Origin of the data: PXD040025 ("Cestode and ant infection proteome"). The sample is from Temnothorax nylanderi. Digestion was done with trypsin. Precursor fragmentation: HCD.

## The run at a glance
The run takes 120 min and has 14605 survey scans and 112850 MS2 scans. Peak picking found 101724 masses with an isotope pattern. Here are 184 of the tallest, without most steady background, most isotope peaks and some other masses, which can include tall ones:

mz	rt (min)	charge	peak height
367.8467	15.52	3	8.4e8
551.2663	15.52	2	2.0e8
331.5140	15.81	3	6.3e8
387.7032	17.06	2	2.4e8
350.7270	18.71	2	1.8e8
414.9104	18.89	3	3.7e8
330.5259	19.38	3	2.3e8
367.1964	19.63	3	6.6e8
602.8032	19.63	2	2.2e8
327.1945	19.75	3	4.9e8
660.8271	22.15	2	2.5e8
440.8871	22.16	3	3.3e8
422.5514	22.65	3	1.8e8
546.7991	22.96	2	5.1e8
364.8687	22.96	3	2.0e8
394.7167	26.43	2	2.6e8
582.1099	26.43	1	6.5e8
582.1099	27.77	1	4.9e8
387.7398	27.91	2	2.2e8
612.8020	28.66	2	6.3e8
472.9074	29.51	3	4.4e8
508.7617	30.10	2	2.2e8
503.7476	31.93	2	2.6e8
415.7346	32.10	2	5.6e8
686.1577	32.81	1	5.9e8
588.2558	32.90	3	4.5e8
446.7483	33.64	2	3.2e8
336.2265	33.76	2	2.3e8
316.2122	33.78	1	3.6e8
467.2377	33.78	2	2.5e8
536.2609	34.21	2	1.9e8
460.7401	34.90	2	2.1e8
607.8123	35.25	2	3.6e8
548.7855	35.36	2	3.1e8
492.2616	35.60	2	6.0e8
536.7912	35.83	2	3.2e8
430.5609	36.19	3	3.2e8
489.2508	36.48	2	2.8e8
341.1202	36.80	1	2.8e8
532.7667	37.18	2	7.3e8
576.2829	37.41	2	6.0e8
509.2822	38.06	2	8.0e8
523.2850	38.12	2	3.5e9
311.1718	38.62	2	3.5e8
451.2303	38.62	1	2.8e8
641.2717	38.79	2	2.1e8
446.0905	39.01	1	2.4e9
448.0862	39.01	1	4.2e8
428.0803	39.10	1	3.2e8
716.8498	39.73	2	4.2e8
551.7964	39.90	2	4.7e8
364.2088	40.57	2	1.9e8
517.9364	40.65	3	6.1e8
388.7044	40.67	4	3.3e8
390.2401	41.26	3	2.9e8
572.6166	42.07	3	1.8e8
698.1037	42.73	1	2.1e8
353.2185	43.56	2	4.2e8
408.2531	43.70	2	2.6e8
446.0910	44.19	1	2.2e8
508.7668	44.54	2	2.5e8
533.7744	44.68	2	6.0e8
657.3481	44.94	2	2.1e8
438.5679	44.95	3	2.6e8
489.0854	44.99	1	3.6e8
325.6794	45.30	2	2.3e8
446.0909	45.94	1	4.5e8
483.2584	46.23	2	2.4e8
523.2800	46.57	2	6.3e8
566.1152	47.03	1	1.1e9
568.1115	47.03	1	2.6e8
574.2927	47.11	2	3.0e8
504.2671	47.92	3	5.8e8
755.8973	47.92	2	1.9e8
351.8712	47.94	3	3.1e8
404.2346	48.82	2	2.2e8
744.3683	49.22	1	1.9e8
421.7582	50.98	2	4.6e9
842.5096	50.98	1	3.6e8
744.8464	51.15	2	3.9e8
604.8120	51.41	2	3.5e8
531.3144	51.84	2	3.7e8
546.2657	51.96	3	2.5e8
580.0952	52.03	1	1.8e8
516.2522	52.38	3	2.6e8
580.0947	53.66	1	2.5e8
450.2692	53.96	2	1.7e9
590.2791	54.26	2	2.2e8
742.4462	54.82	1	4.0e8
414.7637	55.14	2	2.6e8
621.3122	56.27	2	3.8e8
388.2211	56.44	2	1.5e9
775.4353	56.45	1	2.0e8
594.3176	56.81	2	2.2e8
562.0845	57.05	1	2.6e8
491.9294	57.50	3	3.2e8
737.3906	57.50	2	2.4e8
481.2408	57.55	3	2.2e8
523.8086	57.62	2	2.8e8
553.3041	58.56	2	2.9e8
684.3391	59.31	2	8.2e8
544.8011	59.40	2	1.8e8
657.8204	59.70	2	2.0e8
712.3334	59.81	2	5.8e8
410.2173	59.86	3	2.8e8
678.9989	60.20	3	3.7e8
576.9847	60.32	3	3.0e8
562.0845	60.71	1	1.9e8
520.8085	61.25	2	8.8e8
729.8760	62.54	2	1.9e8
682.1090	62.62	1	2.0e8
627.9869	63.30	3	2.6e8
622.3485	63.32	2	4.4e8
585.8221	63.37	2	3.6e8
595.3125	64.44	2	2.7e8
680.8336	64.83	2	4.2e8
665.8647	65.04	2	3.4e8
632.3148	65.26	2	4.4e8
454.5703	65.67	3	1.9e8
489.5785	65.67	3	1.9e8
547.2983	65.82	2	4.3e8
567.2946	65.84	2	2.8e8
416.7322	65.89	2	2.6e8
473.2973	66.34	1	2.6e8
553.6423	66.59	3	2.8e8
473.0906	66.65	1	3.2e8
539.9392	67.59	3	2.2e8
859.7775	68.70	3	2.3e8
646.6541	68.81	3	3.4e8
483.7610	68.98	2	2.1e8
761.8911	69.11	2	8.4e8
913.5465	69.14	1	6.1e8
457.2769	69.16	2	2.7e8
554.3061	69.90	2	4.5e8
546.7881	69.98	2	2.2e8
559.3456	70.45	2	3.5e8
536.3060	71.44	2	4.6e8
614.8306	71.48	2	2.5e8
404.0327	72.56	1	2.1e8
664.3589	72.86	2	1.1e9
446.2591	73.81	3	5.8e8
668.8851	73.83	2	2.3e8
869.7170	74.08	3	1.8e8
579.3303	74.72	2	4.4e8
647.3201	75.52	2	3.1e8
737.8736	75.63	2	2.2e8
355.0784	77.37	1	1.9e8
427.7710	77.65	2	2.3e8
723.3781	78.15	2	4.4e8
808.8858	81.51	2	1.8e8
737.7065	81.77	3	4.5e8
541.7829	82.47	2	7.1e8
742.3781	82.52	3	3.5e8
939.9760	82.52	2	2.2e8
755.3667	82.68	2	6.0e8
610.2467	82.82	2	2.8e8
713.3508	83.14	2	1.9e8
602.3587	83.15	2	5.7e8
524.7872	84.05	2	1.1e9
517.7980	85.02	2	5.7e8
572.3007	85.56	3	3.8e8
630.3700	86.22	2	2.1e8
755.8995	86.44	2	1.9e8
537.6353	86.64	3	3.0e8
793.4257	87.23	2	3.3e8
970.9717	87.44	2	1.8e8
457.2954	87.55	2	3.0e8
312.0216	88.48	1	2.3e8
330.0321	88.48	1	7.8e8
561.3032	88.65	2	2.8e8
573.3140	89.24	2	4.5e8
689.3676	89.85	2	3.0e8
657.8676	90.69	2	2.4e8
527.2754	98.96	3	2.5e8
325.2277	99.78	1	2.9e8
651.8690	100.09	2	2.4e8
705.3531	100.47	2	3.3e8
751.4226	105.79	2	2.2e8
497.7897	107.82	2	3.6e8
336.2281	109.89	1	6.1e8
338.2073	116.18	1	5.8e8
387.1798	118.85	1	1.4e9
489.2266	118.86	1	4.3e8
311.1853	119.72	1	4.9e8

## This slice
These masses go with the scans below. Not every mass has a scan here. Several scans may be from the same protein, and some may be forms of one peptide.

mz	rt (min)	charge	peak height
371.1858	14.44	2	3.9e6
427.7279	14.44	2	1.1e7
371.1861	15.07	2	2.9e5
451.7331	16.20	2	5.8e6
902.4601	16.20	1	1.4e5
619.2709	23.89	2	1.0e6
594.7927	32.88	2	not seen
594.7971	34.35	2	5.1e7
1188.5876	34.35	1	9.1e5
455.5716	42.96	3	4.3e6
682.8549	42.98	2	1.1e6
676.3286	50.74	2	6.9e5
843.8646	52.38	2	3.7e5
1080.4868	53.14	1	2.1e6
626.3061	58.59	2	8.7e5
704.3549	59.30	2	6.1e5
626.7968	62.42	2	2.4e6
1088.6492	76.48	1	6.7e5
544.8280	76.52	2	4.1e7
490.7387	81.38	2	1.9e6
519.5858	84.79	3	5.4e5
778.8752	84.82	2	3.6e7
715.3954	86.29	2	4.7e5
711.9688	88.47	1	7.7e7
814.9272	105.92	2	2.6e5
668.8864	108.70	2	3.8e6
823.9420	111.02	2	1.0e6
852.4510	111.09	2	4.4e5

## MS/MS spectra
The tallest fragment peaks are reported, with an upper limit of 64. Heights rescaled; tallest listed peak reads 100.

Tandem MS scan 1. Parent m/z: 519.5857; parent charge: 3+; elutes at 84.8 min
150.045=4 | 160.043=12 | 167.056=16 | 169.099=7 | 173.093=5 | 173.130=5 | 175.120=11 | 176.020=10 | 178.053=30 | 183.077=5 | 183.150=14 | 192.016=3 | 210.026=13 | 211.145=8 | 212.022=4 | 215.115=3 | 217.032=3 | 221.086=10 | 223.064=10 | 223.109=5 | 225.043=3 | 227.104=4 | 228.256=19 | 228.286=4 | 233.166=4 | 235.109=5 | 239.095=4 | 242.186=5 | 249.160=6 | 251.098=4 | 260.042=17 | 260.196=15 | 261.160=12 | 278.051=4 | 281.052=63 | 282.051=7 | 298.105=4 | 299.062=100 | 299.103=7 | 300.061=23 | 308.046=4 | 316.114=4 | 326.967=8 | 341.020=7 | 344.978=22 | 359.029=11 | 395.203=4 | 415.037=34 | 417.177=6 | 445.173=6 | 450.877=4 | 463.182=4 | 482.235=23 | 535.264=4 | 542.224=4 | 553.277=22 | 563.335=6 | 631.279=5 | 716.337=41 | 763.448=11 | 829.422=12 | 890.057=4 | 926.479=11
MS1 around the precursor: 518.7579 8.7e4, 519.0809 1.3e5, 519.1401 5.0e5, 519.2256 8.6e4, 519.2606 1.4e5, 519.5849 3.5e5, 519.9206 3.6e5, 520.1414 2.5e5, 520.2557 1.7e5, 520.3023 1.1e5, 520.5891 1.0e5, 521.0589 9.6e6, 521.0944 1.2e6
Proposed peptide: EADFPAPIYASYGR (near certain)
From: Chitinase-like protein Idgf4 isoform X1 (LOC112468217, A0A6J1RFI2, Temnothorax curvispinosus)
What each peak is: 175.12 = y1, 395.20 = y3, 482.24 = y4, 553.28 = y5, 716.34 = y6, 829.42 = y7, 926.48 = y8, 316.11 = b3, 463.18 = b4, 631.28 = b6, 215.12 = y2-NH3, 535.26 = y5-H2O, 183.08 = b2-H2O, 298.11 = b3-H2O, 445.17 = b4-H2O, 542.22 = b5-H2O, 173.09 = a2

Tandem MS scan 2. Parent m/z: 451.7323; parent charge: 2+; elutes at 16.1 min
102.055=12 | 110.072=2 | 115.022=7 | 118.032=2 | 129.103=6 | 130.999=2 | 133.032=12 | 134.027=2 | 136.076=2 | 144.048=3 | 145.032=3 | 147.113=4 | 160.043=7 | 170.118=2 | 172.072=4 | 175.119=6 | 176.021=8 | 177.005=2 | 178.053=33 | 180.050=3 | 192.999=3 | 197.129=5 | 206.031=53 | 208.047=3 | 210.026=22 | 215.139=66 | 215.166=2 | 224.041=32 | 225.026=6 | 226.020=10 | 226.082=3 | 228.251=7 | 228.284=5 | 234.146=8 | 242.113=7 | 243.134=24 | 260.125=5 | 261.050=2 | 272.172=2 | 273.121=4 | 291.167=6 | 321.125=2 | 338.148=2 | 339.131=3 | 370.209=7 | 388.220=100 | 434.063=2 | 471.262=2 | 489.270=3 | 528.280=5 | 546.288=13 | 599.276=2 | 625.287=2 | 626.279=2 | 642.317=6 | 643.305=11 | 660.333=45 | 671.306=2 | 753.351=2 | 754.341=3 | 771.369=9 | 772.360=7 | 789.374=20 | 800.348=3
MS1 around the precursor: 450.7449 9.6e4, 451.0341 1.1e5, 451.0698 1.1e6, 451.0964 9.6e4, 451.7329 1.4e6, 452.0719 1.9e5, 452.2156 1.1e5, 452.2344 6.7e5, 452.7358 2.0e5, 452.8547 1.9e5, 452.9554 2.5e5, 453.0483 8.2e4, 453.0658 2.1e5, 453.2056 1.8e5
Proposed peptide: LENGTPGSK (near certain)
From: Chitinase-like protein Idgf4 isoform X1 (LOC112468217, A0A6J1RFI2, Temnothorax curvispinosus)
What each peak is: 147.11 = y1, 234.15 = y2, 291.17 = y3, 388.22 = y4, 489.27 = y5, 546.29 = y6, 660.33 = y7, 789.37 = y8, 243.13 = b2, 129.10 = y1-H2O, 370.21 = y4-H2O, 471.26 = y5-H2O, 528.28 = y6-H2O, 642.32 = y7-H2O, 643.31 = y7-NH3, 771.37 = y8-H2O, 215.14 = a2, 172.07 = int NG, 242.11 = int PGS, 273.12 = int NGT, 102.06 = imm E

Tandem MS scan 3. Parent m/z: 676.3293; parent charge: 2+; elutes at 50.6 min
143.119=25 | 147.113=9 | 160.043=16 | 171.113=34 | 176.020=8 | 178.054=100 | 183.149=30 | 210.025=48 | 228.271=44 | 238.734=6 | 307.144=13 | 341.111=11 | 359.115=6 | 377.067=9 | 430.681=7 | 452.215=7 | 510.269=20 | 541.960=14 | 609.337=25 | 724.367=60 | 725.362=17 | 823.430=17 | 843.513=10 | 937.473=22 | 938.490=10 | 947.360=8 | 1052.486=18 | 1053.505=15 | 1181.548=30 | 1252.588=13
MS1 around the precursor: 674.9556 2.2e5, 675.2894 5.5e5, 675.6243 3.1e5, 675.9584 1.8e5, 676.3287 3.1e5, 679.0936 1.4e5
Proposed peptide: VAEDNVDVATRY (near certain)
From: Chitinase-like protein Idgf4 isoform X1 (LOC112468217, A0A6J1RFI2, Temnothorax curvispinosus)
What each peak is: 510.27 = y4, 609.34 = y5, 724.37 = y6, 823.43 = y7, 937.47 = y8, 1052.49 = y9, 1181.55 = y10, 1252.59 = y11, 171.11 = b2, 143.12 = a2

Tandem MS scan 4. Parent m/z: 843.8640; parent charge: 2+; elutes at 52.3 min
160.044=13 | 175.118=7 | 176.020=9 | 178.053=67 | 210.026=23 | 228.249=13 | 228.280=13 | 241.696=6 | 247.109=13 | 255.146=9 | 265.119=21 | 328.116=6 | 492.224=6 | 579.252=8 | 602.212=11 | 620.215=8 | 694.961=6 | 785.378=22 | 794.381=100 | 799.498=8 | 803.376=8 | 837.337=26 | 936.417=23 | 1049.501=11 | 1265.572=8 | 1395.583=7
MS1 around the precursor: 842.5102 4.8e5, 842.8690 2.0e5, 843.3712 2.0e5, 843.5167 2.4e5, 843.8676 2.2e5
Proposed peptide: EYEDTLVEESC(+57.02)NAK (very likely)
From: Ubiquitin carboxyl-terminal hydrolase (LOC112455340, A0A6J1PUR1, Temnothorax curvispinosus)
What each peak is: 492.22 = y4, 579.25 = y5, 837.34 = y7, 936.42 = y8, 1049.50 = y9, 1265.57 = y11, 620.22 = b5-H2O, 265.12 = a2

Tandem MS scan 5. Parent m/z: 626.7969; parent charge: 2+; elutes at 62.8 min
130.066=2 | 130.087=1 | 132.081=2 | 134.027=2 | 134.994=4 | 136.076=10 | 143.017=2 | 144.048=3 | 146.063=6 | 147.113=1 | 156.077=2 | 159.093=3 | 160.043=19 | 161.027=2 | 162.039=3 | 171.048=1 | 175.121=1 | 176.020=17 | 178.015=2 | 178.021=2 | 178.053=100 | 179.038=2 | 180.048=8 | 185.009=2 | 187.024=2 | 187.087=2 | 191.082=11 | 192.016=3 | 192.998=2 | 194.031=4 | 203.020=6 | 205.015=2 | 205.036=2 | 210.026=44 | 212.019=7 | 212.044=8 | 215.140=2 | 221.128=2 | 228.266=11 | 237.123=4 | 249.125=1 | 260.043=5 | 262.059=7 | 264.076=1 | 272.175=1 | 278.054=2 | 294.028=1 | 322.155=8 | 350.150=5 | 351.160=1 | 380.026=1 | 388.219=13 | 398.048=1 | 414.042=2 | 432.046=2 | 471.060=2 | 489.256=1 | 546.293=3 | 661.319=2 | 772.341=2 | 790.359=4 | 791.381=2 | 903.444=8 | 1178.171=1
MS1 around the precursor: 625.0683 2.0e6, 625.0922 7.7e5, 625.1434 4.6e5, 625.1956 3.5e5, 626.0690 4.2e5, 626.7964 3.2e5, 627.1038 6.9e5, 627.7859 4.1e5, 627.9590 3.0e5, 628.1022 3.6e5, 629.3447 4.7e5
Relative to scan 2, the neutral mass is about 350.13 Da heavier. The peaks in common include scan 2's y1, y4 and y6.
Proposed peptide: YWLEN(+0.98)GTPGSK (very likely)
From: Chitinase-like protein Idgf4 isoform X1 (LOC112468217, A0A6J1RFI2, Temnothorax curvispinosus)
What each peak is: 147.11 = y1, 388.22 = y4, 546.29 = y6, 661.32 = y7, 790.36 = y8, 903.44 = y9, 350.15 = b2, 130.09 = y1-NH3, 772.34 = y8-H2O, 322.16 = a2, 136.08 = imm Y, 159.09 = imm W

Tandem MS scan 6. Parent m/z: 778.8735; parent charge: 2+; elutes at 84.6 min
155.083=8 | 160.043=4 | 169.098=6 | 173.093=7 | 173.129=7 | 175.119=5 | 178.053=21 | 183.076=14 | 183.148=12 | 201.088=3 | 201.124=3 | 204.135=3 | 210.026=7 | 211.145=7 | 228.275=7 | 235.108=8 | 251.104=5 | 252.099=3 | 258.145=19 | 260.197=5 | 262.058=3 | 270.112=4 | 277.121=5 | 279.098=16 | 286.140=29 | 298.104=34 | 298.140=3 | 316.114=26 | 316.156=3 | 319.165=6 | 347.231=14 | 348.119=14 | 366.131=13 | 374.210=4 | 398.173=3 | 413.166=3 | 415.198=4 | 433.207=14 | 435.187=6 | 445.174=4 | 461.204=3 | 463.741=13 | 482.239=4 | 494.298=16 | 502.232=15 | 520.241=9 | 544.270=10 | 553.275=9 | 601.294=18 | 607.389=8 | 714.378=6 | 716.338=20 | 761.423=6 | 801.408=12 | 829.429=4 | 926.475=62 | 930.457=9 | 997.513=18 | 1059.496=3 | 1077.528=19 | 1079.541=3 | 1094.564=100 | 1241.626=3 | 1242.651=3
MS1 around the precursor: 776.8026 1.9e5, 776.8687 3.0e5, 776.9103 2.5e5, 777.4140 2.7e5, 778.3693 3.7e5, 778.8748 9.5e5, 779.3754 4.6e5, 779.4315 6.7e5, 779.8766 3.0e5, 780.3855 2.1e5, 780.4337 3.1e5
The same neutral mass as scan 1, at another charge and at about the same time. Shared peaks include scan 1's b3, y1, y4, y5, y6, y7 and y8.
Proposed peptide: EADFPAPIYASYGR (near certain)
From: Chitinase-like protein Idgf4 isoform X1 (LOC112468217, A0A6J1RFI2, Temnothorax curvispinosus)
What each peak is: 175.12 = y1, 482.24 = y4, 553.28 = y5, 716.34 = y6, 829.43 = y7, 926.48 = y8, 463.74 = y8^2, 997.51 = y9, 1094.56 = y10, 1241.63 = y11, 201.09 = b2, 316.11 = b3, 183.08 = b2-H2O, 298.10 = b3-H2O, 445.17 = b4-H2O, 173.09 = a2, 169.10 = int PA, 183.15 = int PI-CO, 211.15 = int PI, 235.11 = int YA, 251.10 = int SY, 374.21 = int PIY

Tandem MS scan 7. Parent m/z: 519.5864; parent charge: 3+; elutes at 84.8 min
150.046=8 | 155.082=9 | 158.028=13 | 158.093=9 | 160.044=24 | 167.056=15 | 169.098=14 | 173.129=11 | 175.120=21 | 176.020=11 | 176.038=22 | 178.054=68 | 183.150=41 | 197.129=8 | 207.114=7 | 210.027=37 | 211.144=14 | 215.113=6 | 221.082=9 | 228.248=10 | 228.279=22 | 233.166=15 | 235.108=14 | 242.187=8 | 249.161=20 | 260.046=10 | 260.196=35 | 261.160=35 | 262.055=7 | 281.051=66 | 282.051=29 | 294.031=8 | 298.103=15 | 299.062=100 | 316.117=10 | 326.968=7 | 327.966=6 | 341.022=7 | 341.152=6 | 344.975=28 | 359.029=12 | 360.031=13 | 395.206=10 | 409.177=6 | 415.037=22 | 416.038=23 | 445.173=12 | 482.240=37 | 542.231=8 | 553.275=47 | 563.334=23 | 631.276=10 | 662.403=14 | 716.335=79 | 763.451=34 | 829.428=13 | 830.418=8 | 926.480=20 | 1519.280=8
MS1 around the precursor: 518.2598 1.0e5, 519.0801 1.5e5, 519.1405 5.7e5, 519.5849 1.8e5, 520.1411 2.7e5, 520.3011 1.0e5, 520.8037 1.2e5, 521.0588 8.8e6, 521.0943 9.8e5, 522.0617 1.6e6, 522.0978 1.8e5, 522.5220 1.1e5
Same precursor as scan 1 and at about the same time. The peaks in common include that scan's b6, y1, y3, y4, y5, y6, y7 and y8.
Proposed peptide: EADFPAPIYASYGR (near certain)
From: Chitinase-like protein Idgf4 isoform X1 (LOC112468217, A0A6J1RFI2, Temnothorax curvispinosus)
What each peak is: 175.12 = y1, 395.21 = y3, 482.24 = y4, 553.28 = y5, 716.34 = y6, 829.43 = y7, 926.48 = y8, 316.12 = b3, 631.28 = b6, 158.09 = y1-NH3, 215.11 = y2-NH3, 298.10 = b3-H2O, 445.17 = b4-H2O, 542.23 = b5-H2O

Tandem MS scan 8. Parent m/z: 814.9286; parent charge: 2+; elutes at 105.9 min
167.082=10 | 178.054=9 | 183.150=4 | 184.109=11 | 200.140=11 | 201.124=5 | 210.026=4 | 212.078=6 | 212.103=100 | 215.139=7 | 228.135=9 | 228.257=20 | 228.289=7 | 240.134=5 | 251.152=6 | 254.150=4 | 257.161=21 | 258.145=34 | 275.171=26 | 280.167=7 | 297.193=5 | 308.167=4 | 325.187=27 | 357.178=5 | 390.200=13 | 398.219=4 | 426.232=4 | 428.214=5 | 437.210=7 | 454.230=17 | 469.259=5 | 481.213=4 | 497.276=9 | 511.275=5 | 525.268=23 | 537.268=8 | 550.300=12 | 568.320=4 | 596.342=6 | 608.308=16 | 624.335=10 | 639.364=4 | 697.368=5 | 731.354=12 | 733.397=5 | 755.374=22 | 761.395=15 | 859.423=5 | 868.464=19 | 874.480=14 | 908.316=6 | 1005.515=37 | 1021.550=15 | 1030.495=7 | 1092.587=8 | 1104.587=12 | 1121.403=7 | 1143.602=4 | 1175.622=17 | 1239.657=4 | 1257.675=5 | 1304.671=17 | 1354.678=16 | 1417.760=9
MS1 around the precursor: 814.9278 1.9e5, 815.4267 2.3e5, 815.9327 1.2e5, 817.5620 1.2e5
Proposed peptide: PNIEAVHLFAFDQK (near certain)
From: Chitinase-like protein Idgf4 isoform X1 (LOC112468217, A0A6J1RFI2, Temnothorax curvispinosus)
What each peak is: 275.17 = y2, 390.20 = y3, 537.27 = y4, 608.31 = y5, 755.37 = y6, 868.46 = y7, 1005.52 = y8, 1104.59 = y9, 1175.62 = y10, 1304.67 = y11, 1417.76 = y12, 212.10 = b2, 325.19 = b3, 454.23 = b4, 525.27 = b5, 624.34 = b6, 761.40 = b7, 874.48 = b8, 1021.55 = b9, 511.28 = b9^2, 1092.59 = b10, 1239.66 = b11, 1354.68 = b12, 257.16 = y2-H2O, 258.15 = y2-NH3, 184.11 = a2, 297.19 = a3, 426.23 = a4, 497.28 = a5, 596.34 = a6, 733.40 = a7, 200.14 = int NI-CO, 228.14 = int NI, 251.15 = int HL, 357.18 = int NIE, 398.22 = int HLF, 428.21 = int NIEA, 469.26 = int HLFA, 481.21 = int FAFD

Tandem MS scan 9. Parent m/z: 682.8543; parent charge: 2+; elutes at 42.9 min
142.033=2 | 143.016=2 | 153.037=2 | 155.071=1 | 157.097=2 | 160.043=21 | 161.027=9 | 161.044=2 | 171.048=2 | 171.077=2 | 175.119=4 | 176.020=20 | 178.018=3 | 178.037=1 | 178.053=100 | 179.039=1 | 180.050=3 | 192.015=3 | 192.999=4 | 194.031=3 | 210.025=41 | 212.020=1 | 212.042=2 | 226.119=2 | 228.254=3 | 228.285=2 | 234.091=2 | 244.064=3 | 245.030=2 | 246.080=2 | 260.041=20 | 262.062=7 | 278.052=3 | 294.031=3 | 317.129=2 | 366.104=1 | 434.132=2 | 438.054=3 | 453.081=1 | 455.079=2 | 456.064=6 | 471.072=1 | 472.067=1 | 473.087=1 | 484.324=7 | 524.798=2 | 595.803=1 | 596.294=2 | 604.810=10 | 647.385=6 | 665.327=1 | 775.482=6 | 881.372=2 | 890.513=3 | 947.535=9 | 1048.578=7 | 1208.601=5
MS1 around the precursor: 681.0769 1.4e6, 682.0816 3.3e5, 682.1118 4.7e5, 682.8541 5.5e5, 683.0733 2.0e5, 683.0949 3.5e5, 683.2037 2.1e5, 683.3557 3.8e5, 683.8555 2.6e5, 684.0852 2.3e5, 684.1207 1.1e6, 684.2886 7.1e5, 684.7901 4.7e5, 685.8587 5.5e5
Proposed peptide: GVC(+57.02)TGDKYPIVR (near certain)
From: Chitinase-like protein Idgf4 isoform X1 (LOC112468217, A0A6J1RFI2, Temnothorax curvispinosus)
What each peak is: 175.12 = y1, 484.32 = y4, 647.39 = y5, 775.48 = y6, 890.51 = y7, 947.54 = y8, 1048.58 = y9, 524.80 = y9^2, 1208.60 = y10, 604.81 = y10^2, 157.10 = b2, 317.13 = b3, 881.37 = b8, 595.80 = b11^2, 596.29 = y10-NH3^2

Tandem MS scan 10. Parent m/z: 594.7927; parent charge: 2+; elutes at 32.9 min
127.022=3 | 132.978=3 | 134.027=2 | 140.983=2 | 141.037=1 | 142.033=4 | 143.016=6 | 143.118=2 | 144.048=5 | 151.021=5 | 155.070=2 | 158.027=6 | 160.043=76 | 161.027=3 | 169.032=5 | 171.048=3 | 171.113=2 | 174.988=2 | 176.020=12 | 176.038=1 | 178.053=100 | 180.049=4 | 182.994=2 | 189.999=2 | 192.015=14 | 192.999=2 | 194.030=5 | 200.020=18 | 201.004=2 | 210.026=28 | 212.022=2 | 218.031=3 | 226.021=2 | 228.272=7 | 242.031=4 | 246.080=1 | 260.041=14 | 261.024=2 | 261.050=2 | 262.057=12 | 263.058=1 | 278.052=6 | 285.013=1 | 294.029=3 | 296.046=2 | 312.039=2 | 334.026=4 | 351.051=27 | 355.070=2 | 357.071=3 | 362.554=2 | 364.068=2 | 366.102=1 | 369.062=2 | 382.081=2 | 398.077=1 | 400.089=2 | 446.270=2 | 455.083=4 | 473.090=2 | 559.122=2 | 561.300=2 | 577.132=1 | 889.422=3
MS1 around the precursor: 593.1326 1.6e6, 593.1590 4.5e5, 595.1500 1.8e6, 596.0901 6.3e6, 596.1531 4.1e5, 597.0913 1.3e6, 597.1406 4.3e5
Relative to scan 3, this peptide measures about 163.07 Da lighter. The peaks in common include that scan's b2. Moved by the same mass: that scan's y5 to 446.27 (y4 here), y6 to 561.30 (y5 here), y9 to 889.42 (y8 here).
Proposed peptide: VAEDNVDVATR (very likely)
From: Chitinase-like protein Idgf4 isoform X1 (LOC112468217, A0A6J1RFI2, Temnothorax curvispinosus)
What each peak is: 446.27 = y4, 561.30 = y5, 889.42 = y8, 171.11 = b2, 143.12 = a2

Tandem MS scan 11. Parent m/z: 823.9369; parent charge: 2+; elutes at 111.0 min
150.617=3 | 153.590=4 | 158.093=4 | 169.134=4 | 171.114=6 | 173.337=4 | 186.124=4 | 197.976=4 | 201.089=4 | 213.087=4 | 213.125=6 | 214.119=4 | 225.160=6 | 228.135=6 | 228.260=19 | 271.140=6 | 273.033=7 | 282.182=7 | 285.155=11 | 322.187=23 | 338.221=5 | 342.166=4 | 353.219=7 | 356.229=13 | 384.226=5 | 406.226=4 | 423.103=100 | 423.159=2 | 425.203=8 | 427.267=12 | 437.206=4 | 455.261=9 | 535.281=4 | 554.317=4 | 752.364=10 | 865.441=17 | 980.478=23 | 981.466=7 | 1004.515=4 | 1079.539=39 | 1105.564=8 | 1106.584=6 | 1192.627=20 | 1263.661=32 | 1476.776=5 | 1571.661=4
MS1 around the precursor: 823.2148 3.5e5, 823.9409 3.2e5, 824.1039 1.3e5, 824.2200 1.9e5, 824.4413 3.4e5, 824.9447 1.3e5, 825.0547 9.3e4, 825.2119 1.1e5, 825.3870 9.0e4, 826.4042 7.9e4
Proposed peptide: GLGGVAIVDLSLDDFR (very likely)
From: Chitinase-like protein Idgf4 isoform X1 (LOC112468217, A0A6J1RFI2, Temnothorax curvispinosus)
What each peak is: 322.19 = y2, 752.36 = y6, 865.44 = y7, 980.48 = y8, 1079.54 = y9, 1192.63 = y10, 1263.66 = y11, 1476.78 = y14, 171.11 = b2, 228.14 = b3, 285.16 = b4, 384.23 = b5, 455.26 = b6, 158.09 = y1-NH3, 356.23 = a5, 427.27 = a6, 214.12 = int GGV

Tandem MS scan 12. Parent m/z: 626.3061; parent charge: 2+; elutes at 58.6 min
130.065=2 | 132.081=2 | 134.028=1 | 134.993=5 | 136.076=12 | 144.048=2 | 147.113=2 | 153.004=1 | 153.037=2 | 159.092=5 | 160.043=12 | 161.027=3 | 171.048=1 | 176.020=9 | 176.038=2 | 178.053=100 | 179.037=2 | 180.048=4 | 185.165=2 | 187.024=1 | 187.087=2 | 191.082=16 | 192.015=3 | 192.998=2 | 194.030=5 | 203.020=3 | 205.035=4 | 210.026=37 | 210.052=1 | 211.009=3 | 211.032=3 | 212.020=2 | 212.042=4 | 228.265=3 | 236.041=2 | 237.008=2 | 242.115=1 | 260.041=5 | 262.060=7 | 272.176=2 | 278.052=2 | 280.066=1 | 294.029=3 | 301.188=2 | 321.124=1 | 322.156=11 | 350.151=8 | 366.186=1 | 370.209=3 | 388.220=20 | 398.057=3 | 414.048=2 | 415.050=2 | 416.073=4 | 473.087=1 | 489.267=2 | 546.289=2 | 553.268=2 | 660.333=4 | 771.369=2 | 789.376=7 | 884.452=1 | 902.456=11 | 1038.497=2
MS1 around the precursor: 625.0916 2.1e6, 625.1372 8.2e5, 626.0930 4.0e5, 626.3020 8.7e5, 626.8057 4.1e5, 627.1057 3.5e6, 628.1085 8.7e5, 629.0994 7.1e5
Relative to scan 5, the neutral mass is about 0.98 Da lighter. Recurring here: scan 5's b2, y1, y4 and y6. Shifted by that mass: that scan's y7 to 660.33, y8 to 789.38, y9 to 902.46.
Proposed peptide: YWLENGTPGSK (near certain)
From: Chitinase-like protein Idgf4 isoform X1 (LOC112468217, A0A6J1RFI2, Temnothorax curvispinosus)
What each peak is: 147.11 = y1, 388.22 = y4, 489.27 = y5, 546.29 = y6, 660.33 = y7, 789.38 = y8, 902.46 = y9, 350.15 = b2, 370.21 = y4-H2O, 771.37 = y8-H2O, 884.45 = y9-H2O, 322.16 = a2, 242.12 = int PGS, 136.08 = imm Y, 159.09 = imm W

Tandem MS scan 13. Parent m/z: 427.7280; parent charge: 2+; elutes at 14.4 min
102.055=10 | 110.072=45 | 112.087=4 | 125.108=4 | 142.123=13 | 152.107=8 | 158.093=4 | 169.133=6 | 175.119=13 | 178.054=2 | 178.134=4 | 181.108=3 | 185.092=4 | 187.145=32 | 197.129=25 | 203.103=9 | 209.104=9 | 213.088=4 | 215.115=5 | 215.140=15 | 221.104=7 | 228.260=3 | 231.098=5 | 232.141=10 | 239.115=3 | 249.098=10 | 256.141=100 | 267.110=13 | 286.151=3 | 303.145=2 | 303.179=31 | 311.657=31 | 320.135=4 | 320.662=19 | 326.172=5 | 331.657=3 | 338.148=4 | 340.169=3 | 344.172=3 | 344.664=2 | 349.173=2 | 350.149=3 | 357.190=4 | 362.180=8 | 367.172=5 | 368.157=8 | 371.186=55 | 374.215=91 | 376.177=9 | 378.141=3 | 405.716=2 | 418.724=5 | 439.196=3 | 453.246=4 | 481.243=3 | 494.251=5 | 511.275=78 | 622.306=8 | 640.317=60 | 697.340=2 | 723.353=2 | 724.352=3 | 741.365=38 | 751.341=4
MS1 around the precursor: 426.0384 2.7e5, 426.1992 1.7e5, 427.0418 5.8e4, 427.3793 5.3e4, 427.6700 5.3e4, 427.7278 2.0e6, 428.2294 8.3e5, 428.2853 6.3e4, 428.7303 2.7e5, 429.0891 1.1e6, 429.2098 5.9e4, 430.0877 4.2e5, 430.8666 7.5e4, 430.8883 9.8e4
Proposed peptide: LTEHAAGR (near certain)
From: Chitinase-like protein Idgf4 isoform X1 (LOC112468217, A0A6J1RFI2, Temnothorax curvispinosus)
What each peak is: 175.12 = y1, 232.14 = y2, 303.18 = y3, 374.22 = y4, 511.28 = y5, 256.14 = y5^2, 640.32 = y6, 320.66 = y6^2, 741.37 = y7, 371.19 = y7^2, 215.14 = b2, 481.24 = b4, 158.09 = y1-NH3, 215.12 = y2-NH3, 286.15 = y3-NH3, 357.19 = y4-NH3, 494.25 = y5-NH3, 622.31 = y6-H2O, 311.66 = y6-H2O^2, 723.35 = y7-H2O, 362.18 = y7-H2O^2, 197.13 = b2-H2O, 326.17 = b3-H2O, 187.15 = a2, 453.25 = a4, 418.72 = p-H2O^2, 181.11 = int HA-CO, 203.10 = int TE-CO, 209.10 = int HA, 213.09 = int TE-H2O, 231.10 = int TE, 239.12 = int EH-CO, 249.10 = int EH-H2O, 267.11 = int EH, 320.14 = int EHA-H2O, 338.15 = int EHA, 350.15 = int TEH-H2O, 368.16 = int TEH, 439.20 = int TEHA, 102.06 = imm E, 110.07 = imm H, 112.09 = imm R-NH3

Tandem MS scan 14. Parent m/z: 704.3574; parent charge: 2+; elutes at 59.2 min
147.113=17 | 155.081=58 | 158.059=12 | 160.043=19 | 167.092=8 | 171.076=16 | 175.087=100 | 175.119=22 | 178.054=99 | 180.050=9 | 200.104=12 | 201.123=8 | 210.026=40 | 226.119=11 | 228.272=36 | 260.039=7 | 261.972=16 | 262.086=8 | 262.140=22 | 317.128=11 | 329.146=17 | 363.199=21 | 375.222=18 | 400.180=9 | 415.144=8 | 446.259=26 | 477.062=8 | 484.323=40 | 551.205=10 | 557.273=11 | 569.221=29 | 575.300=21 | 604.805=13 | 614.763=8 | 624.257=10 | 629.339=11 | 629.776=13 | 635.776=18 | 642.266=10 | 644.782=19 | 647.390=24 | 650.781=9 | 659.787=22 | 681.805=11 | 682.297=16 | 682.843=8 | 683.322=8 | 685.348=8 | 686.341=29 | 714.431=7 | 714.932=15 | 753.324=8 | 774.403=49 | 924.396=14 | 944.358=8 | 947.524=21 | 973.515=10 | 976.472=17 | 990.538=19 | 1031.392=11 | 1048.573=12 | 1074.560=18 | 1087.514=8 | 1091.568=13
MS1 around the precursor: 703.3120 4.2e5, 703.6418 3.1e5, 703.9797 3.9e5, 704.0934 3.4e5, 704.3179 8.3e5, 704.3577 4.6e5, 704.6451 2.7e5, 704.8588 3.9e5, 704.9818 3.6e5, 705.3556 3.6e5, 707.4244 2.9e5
Proposed peptide: not identified

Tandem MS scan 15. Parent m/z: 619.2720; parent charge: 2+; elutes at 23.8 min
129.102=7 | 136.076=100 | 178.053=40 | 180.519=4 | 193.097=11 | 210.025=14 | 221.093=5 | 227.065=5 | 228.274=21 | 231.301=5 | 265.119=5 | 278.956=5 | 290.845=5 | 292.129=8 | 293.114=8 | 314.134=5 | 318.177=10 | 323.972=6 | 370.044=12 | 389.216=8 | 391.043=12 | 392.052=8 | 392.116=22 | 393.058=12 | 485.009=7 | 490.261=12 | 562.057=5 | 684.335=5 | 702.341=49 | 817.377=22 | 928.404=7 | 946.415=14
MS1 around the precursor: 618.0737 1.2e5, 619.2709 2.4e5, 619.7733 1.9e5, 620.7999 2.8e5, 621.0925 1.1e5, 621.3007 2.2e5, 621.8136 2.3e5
Proposed peptide: AGYEDPDTAGNK (near certain)
From: Chitinase-like protein Idgf4 isoform X1 (LOC112468217, A0A6J1RFI2, Temnothorax curvispinosus)
What each peak is: 318.18 = y3, 389.22 = y4, 490.26 = y5, 702.34 = y7, 817.38 = y8, 946.42 = y9, 292.13 = b3, 129.10 = y1-H2O, 684.34 = y7-H2O, 928.40 = y9-H2O, 193.10 = int GY-CO, 221.09 = int GY, 265.12 = int YE-CO, 293.11 = int YE, 314.13 = int PDT, 136.08 = imm Y

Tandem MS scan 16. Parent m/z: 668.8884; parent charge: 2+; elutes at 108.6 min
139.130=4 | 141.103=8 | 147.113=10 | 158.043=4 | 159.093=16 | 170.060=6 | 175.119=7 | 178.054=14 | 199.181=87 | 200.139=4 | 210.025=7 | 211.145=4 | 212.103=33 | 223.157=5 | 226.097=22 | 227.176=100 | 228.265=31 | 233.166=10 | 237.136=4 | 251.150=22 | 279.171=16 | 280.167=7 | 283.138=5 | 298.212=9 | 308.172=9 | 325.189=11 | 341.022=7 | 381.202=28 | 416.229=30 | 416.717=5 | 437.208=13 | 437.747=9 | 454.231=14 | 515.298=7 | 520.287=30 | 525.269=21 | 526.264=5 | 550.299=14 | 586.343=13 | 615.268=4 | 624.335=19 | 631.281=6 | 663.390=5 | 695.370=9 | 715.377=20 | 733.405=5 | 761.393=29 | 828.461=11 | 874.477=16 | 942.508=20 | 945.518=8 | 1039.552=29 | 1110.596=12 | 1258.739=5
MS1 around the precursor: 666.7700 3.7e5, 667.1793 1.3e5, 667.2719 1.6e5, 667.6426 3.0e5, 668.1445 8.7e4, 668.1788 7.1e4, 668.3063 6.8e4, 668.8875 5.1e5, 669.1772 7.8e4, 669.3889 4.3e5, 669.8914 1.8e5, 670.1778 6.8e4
Proposed peptide: LLAPNIEAVHLF (near certain)
From: Chitinase-like protein Idgf4 isoform X1 (LOC112468217, A0A6J1RFI2, Temnothorax curvispinosus)
What each peak is: 279.17 = y2, 416.23 = y3, 515.30 = y4, 586.34 = y5, 715.38 = y6, 828.46 = y7, 942.51 = y8, 1039.55 = y9, 520.29 = y9^2, 1110.60 = y10, 227.18 = b2, 298.21 = b3, 199.18 = a2, 212.10 = int PN, 223.16 = int HL-CO, 237.14 = int VH, 251.15 = int HL, 283.14 = int APN, 308.17 = int AVH, 325.19 = int PNI, 454.23 = int PNIE, 525.27 = int PNIEA, 624.34 = int PNIEAV

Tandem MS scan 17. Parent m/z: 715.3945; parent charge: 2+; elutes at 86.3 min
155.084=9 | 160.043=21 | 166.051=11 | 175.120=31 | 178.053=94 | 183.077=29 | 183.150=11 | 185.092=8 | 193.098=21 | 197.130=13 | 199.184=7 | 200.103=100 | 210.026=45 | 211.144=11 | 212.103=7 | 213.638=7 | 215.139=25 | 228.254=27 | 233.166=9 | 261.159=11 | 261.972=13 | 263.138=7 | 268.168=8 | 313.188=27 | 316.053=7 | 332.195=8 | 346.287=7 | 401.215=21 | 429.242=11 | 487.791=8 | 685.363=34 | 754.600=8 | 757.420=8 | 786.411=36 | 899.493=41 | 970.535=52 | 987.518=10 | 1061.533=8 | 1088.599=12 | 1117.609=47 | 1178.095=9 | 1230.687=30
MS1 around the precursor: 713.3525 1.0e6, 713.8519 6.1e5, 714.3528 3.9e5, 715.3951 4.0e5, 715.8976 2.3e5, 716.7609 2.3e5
Proposed peptide: AQLFALTGVQPER (near certain)
From: Ubiquitin carboxyl-terminal hydrolase (LOC112455340, A0A6J1PUR1, Temnothorax curvispinosus)
What each peak is: 175.12 = y1, 401.22 = y3, 685.36 = y6, 786.41 = y7, 899.49 = y8, 970.54 = y9, 1117.61 = y10, 1230.69 = y11, 200.10 = b2, 313.19 = b3, 183.08 = b2-NH3, 197.13 = int LT-H2O, 215.14 = int LT, 233.17 = int LF-CO, 261.16 = int LF, 332.20 = int LFA

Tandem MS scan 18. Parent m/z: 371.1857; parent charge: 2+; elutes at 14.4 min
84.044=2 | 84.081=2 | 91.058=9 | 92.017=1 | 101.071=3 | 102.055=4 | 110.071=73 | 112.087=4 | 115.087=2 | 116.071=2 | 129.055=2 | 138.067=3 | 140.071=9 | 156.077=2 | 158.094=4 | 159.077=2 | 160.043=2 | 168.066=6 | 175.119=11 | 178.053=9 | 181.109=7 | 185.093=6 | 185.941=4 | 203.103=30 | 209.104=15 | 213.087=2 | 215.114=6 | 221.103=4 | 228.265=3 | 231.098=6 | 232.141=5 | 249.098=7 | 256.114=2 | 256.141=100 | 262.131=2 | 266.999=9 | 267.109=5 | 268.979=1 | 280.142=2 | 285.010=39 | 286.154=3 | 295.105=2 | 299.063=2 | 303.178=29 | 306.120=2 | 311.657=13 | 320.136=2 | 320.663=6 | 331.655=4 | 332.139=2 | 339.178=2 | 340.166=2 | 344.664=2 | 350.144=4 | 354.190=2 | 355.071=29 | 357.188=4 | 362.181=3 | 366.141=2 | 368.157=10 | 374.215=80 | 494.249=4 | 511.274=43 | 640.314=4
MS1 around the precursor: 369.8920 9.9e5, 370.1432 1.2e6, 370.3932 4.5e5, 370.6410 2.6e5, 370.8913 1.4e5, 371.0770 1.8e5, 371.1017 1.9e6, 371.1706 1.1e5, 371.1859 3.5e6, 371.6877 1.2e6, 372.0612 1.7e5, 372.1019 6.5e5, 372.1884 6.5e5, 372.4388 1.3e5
Against scan 13, the neutral mass is about 113.08 Da lighter. The two peak together, so the shorter may have broken off the longer in the ion source. The peaks in common include scan 13's y1, y2, y3, y4, y5, y5^2, y6 and y6^2. Shifted by that mass: that scan's b4 to 368.16 (b3 here).
Proposed peptide: TEHAAGR (near certain)
From: Chitinase-like protein Idgf4 isoform X1 (LOC112468217, A0A6J1RFI2, Temnothorax curvispinosus)
What each peak is: 175.12 = y1, 232.14 = y2, 303.18 = y3, 374.22 = y4, 511.27 = y5, 256.14 = y5^2, 640.31 = y6, 320.66 = y6^2, 231.10 = b2, 368.16 = b3, 158.09 = y1-NH3, 215.11 = y2-NH3, 286.15 = y3-NH3, 357.19 = y4-NH3, 494.25 = y5-NH3, 311.66 = y6-H2O^2, 213.09 = b2-H2O, 350.14 = b3-H2O, 203.10 = a2, 340.17 = a3, 362.18 = p-H2O^2, 181.11 = int HA-CO, 209.10 = int HA, 249.10 = int EH-H2O, 267.11 = int EH, 280.14 = int HAA, 84.04 = imm E-H2O, 102.06 = imm E, 110.07 = imm H, 112.09 = imm R-NH3

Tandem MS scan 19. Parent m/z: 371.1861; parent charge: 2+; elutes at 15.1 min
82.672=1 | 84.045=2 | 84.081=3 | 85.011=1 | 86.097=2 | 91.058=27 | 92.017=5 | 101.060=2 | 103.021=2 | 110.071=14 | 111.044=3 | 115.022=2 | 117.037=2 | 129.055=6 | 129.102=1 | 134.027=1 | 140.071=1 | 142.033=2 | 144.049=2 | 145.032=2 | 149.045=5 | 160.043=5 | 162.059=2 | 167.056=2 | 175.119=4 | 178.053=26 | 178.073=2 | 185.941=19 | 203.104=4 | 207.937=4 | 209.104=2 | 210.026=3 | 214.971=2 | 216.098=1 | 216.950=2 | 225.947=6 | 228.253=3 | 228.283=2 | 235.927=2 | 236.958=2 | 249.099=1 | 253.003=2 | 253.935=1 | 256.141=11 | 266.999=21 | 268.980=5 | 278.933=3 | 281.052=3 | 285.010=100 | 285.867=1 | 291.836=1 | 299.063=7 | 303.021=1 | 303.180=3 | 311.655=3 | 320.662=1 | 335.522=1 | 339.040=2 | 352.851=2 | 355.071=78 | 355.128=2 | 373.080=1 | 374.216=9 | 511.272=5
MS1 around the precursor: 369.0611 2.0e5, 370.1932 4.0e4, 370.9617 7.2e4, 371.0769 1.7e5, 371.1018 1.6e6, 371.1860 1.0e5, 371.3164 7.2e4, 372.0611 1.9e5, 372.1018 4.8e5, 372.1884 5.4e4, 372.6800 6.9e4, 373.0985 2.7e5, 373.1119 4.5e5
Same precursor as scan 18. Shared peaks include that scan's y1, y3, y4, y5, y5^2 and y6^2.
Proposed peptide: TEHAAGR (likely)
From: Chitinase-like protein Idgf4 isoform X1 (LOC112468217, A0A6J1RFI2, Temnothorax curvispinosus), if the peptide is right
What each peak is: 175.12 = y1, 303.18 = y3, 374.22 = y4, 511.27 = y5, 256.14 = y5^2, 320.66 = y6^2, 311.66 = y6-H2O^2, 203.10 = a2, 84.05 = imm E-H2O, 110.07 = imm H

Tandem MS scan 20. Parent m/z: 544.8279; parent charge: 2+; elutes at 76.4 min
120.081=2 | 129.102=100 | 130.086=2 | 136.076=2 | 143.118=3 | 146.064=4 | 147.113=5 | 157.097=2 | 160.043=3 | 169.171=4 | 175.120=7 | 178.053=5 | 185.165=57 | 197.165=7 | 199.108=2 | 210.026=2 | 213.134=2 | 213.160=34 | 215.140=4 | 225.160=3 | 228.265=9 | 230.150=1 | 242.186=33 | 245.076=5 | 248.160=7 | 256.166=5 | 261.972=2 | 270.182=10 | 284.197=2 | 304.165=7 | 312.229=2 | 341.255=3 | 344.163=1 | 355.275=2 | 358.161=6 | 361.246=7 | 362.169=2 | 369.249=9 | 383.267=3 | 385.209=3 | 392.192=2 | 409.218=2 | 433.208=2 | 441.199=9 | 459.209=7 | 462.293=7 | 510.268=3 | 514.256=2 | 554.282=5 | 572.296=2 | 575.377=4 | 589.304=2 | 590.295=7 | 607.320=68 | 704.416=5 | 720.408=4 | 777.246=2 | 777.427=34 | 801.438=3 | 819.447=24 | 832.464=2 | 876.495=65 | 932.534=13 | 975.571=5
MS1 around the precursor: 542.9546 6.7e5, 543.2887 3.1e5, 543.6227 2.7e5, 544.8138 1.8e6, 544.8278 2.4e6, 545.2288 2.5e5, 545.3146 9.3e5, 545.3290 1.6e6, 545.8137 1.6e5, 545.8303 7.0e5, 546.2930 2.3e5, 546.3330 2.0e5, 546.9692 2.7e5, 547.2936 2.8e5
Proposed peptide: IVVGIPTYAR (near certain)
From: Chitinase-like protein Idgf4 isoform X1 (LOC112468217, A0A6J1RFI2, Temnothorax curvispinosus)
What each peak is: 175.12 = y1, 409.22 = y3, 510.27 = y4, 607.32 = y5, 304.17 = y5^2, 720.41 = y6, 777.43 = y7, 876.50 = y8, 975.57 = y9, 213.16 = b2, 312.23 = b3, 369.25 = b4, 392.19 = y3-NH3, 589.30 = y5-H2O, 590.30 = y5-NH3, 185.17 = a2, 341.26 = a4, 129.10 = int VG-CO, 157.10 = int VG, 199.11 = int PT, 256.17 = int VVG, 270.18 = int VGI, 344.16 = int PTY-H2O, 362.17 = int PTY, 433.21 = int PTYA, 136.08 = imm Y

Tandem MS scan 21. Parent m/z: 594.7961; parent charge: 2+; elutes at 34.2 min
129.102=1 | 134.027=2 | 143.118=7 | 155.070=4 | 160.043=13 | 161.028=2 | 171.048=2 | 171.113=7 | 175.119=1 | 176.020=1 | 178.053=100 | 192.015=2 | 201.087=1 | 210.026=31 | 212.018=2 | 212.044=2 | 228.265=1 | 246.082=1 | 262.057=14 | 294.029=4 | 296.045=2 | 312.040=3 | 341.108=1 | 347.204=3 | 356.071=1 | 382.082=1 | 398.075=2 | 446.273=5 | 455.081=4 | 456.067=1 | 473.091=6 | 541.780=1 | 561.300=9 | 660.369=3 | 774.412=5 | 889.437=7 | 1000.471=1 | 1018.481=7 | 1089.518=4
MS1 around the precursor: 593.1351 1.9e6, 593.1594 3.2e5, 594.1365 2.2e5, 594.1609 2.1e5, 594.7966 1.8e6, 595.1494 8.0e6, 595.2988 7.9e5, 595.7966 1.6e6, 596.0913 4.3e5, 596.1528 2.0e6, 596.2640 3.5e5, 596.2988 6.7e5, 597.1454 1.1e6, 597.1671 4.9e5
The same precursor as scan 10. Shared peaks include scan 10's b2, y4, y5 and y8.
Proposed peptide: VAEDNVDVATR (near certain)
From: Chitinase-like protein Idgf4 isoform X1 (LOC112468217, A0A6J1RFI2, Temnothorax curvispinosus)
What each peak is: 175.12 = y1, 347.20 = y3, 446.27 = y4, 561.30 = y5, 660.37 = y6, 774.41 = y7, 889.44 = y8, 1018.48 = y9, 1089.52 = y10, 171.11 = b2, 1000.47 = y9-H2O, 143.12 = a2

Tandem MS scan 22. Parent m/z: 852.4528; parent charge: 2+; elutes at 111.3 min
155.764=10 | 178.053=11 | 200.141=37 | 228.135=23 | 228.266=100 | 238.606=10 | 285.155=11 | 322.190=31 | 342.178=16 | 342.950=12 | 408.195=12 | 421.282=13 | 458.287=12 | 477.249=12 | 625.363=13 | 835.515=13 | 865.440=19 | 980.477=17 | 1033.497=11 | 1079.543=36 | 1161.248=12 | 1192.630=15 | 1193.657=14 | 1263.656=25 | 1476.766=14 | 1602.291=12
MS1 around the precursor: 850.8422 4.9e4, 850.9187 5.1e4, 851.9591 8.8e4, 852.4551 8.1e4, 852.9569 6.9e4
Relative to scan 11, this peptide measures about 57.03 Da heavier. Shared peaks include scan 11's y2, y7, y8, y9, y10, y11 and y14. Shifted by that mass: scan 11's b4 to 342.18.
Proposed peptide: (+57.02)-GLGGVAIVDLSLDDFR (likely)
From: Chitinase-like protein Idgf4 isoform X1 (LOC112468217, A0A6J1RFI2, Temnothorax curvispinosus), if the peptide is right
What each peak is: 322.19 = y2, 865.44 = y7, 980.48 = y8, 1079.54 = y9, 1192.63 = y10, 1263.66 = y11, 1476.77 = y14, 228.14 = b2, 285.16 = b3, 342.18 = b4, 625.36 = b7, 200.14 = a2

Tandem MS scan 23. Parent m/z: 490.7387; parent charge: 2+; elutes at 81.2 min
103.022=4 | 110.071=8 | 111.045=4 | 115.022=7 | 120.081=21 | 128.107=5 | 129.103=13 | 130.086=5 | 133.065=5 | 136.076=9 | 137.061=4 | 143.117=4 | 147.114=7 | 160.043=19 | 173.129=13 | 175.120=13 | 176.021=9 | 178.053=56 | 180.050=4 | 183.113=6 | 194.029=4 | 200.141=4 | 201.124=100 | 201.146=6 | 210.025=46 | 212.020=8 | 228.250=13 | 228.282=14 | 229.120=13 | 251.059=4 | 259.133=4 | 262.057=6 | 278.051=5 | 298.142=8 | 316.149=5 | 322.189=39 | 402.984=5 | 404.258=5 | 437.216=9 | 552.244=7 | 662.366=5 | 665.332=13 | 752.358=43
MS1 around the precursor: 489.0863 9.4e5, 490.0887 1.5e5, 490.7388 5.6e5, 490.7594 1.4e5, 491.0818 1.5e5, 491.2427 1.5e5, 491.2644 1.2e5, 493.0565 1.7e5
Proposed peptide: DLSLDDFR (near certain)
From: Chitinase-like protein Idgf4 isoform X1 (LOC112468217, A0A6J1RFI2, Temnothorax curvispinosus)
What each peak is: 175.12 = y1, 322.19 = y2, 437.22 = y3, 552.24 = y4, 665.33 = y5, 752.36 = y6, 229.12 = b2, 316.15 = b3, 298.14 = b3-H2O, 201.12 = a2, 120.08 = imm F

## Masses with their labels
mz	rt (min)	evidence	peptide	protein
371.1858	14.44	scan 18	TEHAAGR	Chitinase-like protein Idgf4 isoform X1 (A0A6J1RFI2)
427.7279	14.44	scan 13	LTEHAAGR	Chitinase-like protein Idgf4 isoform X1 (A0A6J1RFI2)
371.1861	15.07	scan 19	TEHAAGR (uncertain)	Chitinase-like protein Idgf4 isoform X1 (A0A6J1RFI2), if the peptide is right
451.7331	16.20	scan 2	LENGTPGSK	Chitinase-like protein Idgf4 isoform X1 (A0A6J1RFI2)
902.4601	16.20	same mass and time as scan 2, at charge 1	LENGTPGSK	Chitinase-like protein Idgf4 isoform X1 (A0A6J1RFI2)
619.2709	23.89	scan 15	AGYEDPDTAGNK	Chitinase-like protein Idgf4 isoform X1 (A0A6J1RFI2)
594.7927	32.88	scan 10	VAEDNVDVATR	Chitinase-like protein Idgf4 isoform X1 (A0A6J1RFI2)
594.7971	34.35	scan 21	VAEDNVDVATR	Chitinase-like protein Idgf4 isoform X1 (A0A6J1RFI2)
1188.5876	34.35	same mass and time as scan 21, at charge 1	VAEDNVDVATR	Chitinase-like protein Idgf4 isoform X1 (A0A6J1RFI2)
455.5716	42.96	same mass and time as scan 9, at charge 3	GVC(+57.02)TGDKYPIVR	Chitinase-like protein Idgf4 isoform X1 (A0A6J1RFI2)
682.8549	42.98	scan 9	GVC(+57.02)TGDKYPIVR	Chitinase-like protein Idgf4 isoform X1 (A0A6J1RFI2)
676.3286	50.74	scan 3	VAEDNVDVATRY	Chitinase-like protein Idgf4 isoform X1 (A0A6J1RFI2)
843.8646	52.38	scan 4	EYEDTLVEESC(+57.02)NAK	Ubiquitin carboxyl-terminal hydrolase (A0A6J1PUR1)
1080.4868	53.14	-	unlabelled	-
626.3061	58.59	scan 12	YWLENGTPGSK	Chitinase-like protein Idgf4 isoform X1 (A0A6J1RFI2)
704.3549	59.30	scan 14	unlabelled	-
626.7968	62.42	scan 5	YWLEN(+0.98)GTPGSK	Chitinase-like protein Idgf4 isoform X1 (A0A6J1RFI2)
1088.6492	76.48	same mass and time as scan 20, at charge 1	IVVGIPTYAR	Chitinase-like protein Idgf4 isoform X1 (A0A6J1RFI2)
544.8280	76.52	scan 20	IVVGIPTYAR	Chitinase-like protein Idgf4 isoform X1 (A0A6J1RFI2)
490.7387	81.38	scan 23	DLSLDDFR	Chitinase-like protein Idgf4 isoform X1 (A0A6J1RFI2)
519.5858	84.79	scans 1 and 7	EADFPAPIYASYGR	Chitinase-like protein Idgf4 isoform X1 (A0A6J1RFI2)
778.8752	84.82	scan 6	EADFPAPIYASYGR	Chitinase-like protein Idgf4 isoform X1 (A0A6J1RFI2)
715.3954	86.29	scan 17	AQLFALTGVQPER	Ubiquitin carboxyl-terminal hydrolase (A0A6J1PUR1)
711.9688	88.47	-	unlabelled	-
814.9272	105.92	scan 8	PNIEAVHLFAFDQK	Chitinase-like protein Idgf4 isoform X1 (A0A6J1RFI2)
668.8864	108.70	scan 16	LLAPNIEAVHLF	Chitinase-like protein Idgf4 isoform X1 (A0A6J1RFI2)
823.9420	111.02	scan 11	GLGGVAIVDLSLDDFR	Chitinase-like protein Idgf4 isoform X1 (A0A6J1RFI2)
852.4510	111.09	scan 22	(+57.02)-GLGGVAIVDLSLDDFR (uncertain)	Chitinase-like protein Idgf4 isoform X1 (A0A6J1RFI2), if the peptide is right

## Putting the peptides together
- Scans 1, 2, 3, 5, 6, 7, 8, 9, 10, 11, 12, 13, 15, 16, 18, 20, 21 and 23: 14 peptides of Chitinase-like protein Idgf4 isoform X1 (LOC112468217, A0A6J1RFI2, Temnothorax curvispinosus). These scans cover residues 283-299, 307-332, 346-366, 409-416, 446-457 and 465-492 of its 498 residues. Scans 19 and 22 may belong here too.
- Scans 4 and 17: 2 peptides of Ubiquitin carboxyl-terminal hydrolase (LOC112455340, A0A6J1PUR1, Temnothorax curvispinosus). These scans cover residues 31-43 and 371-384 of its 501 residues.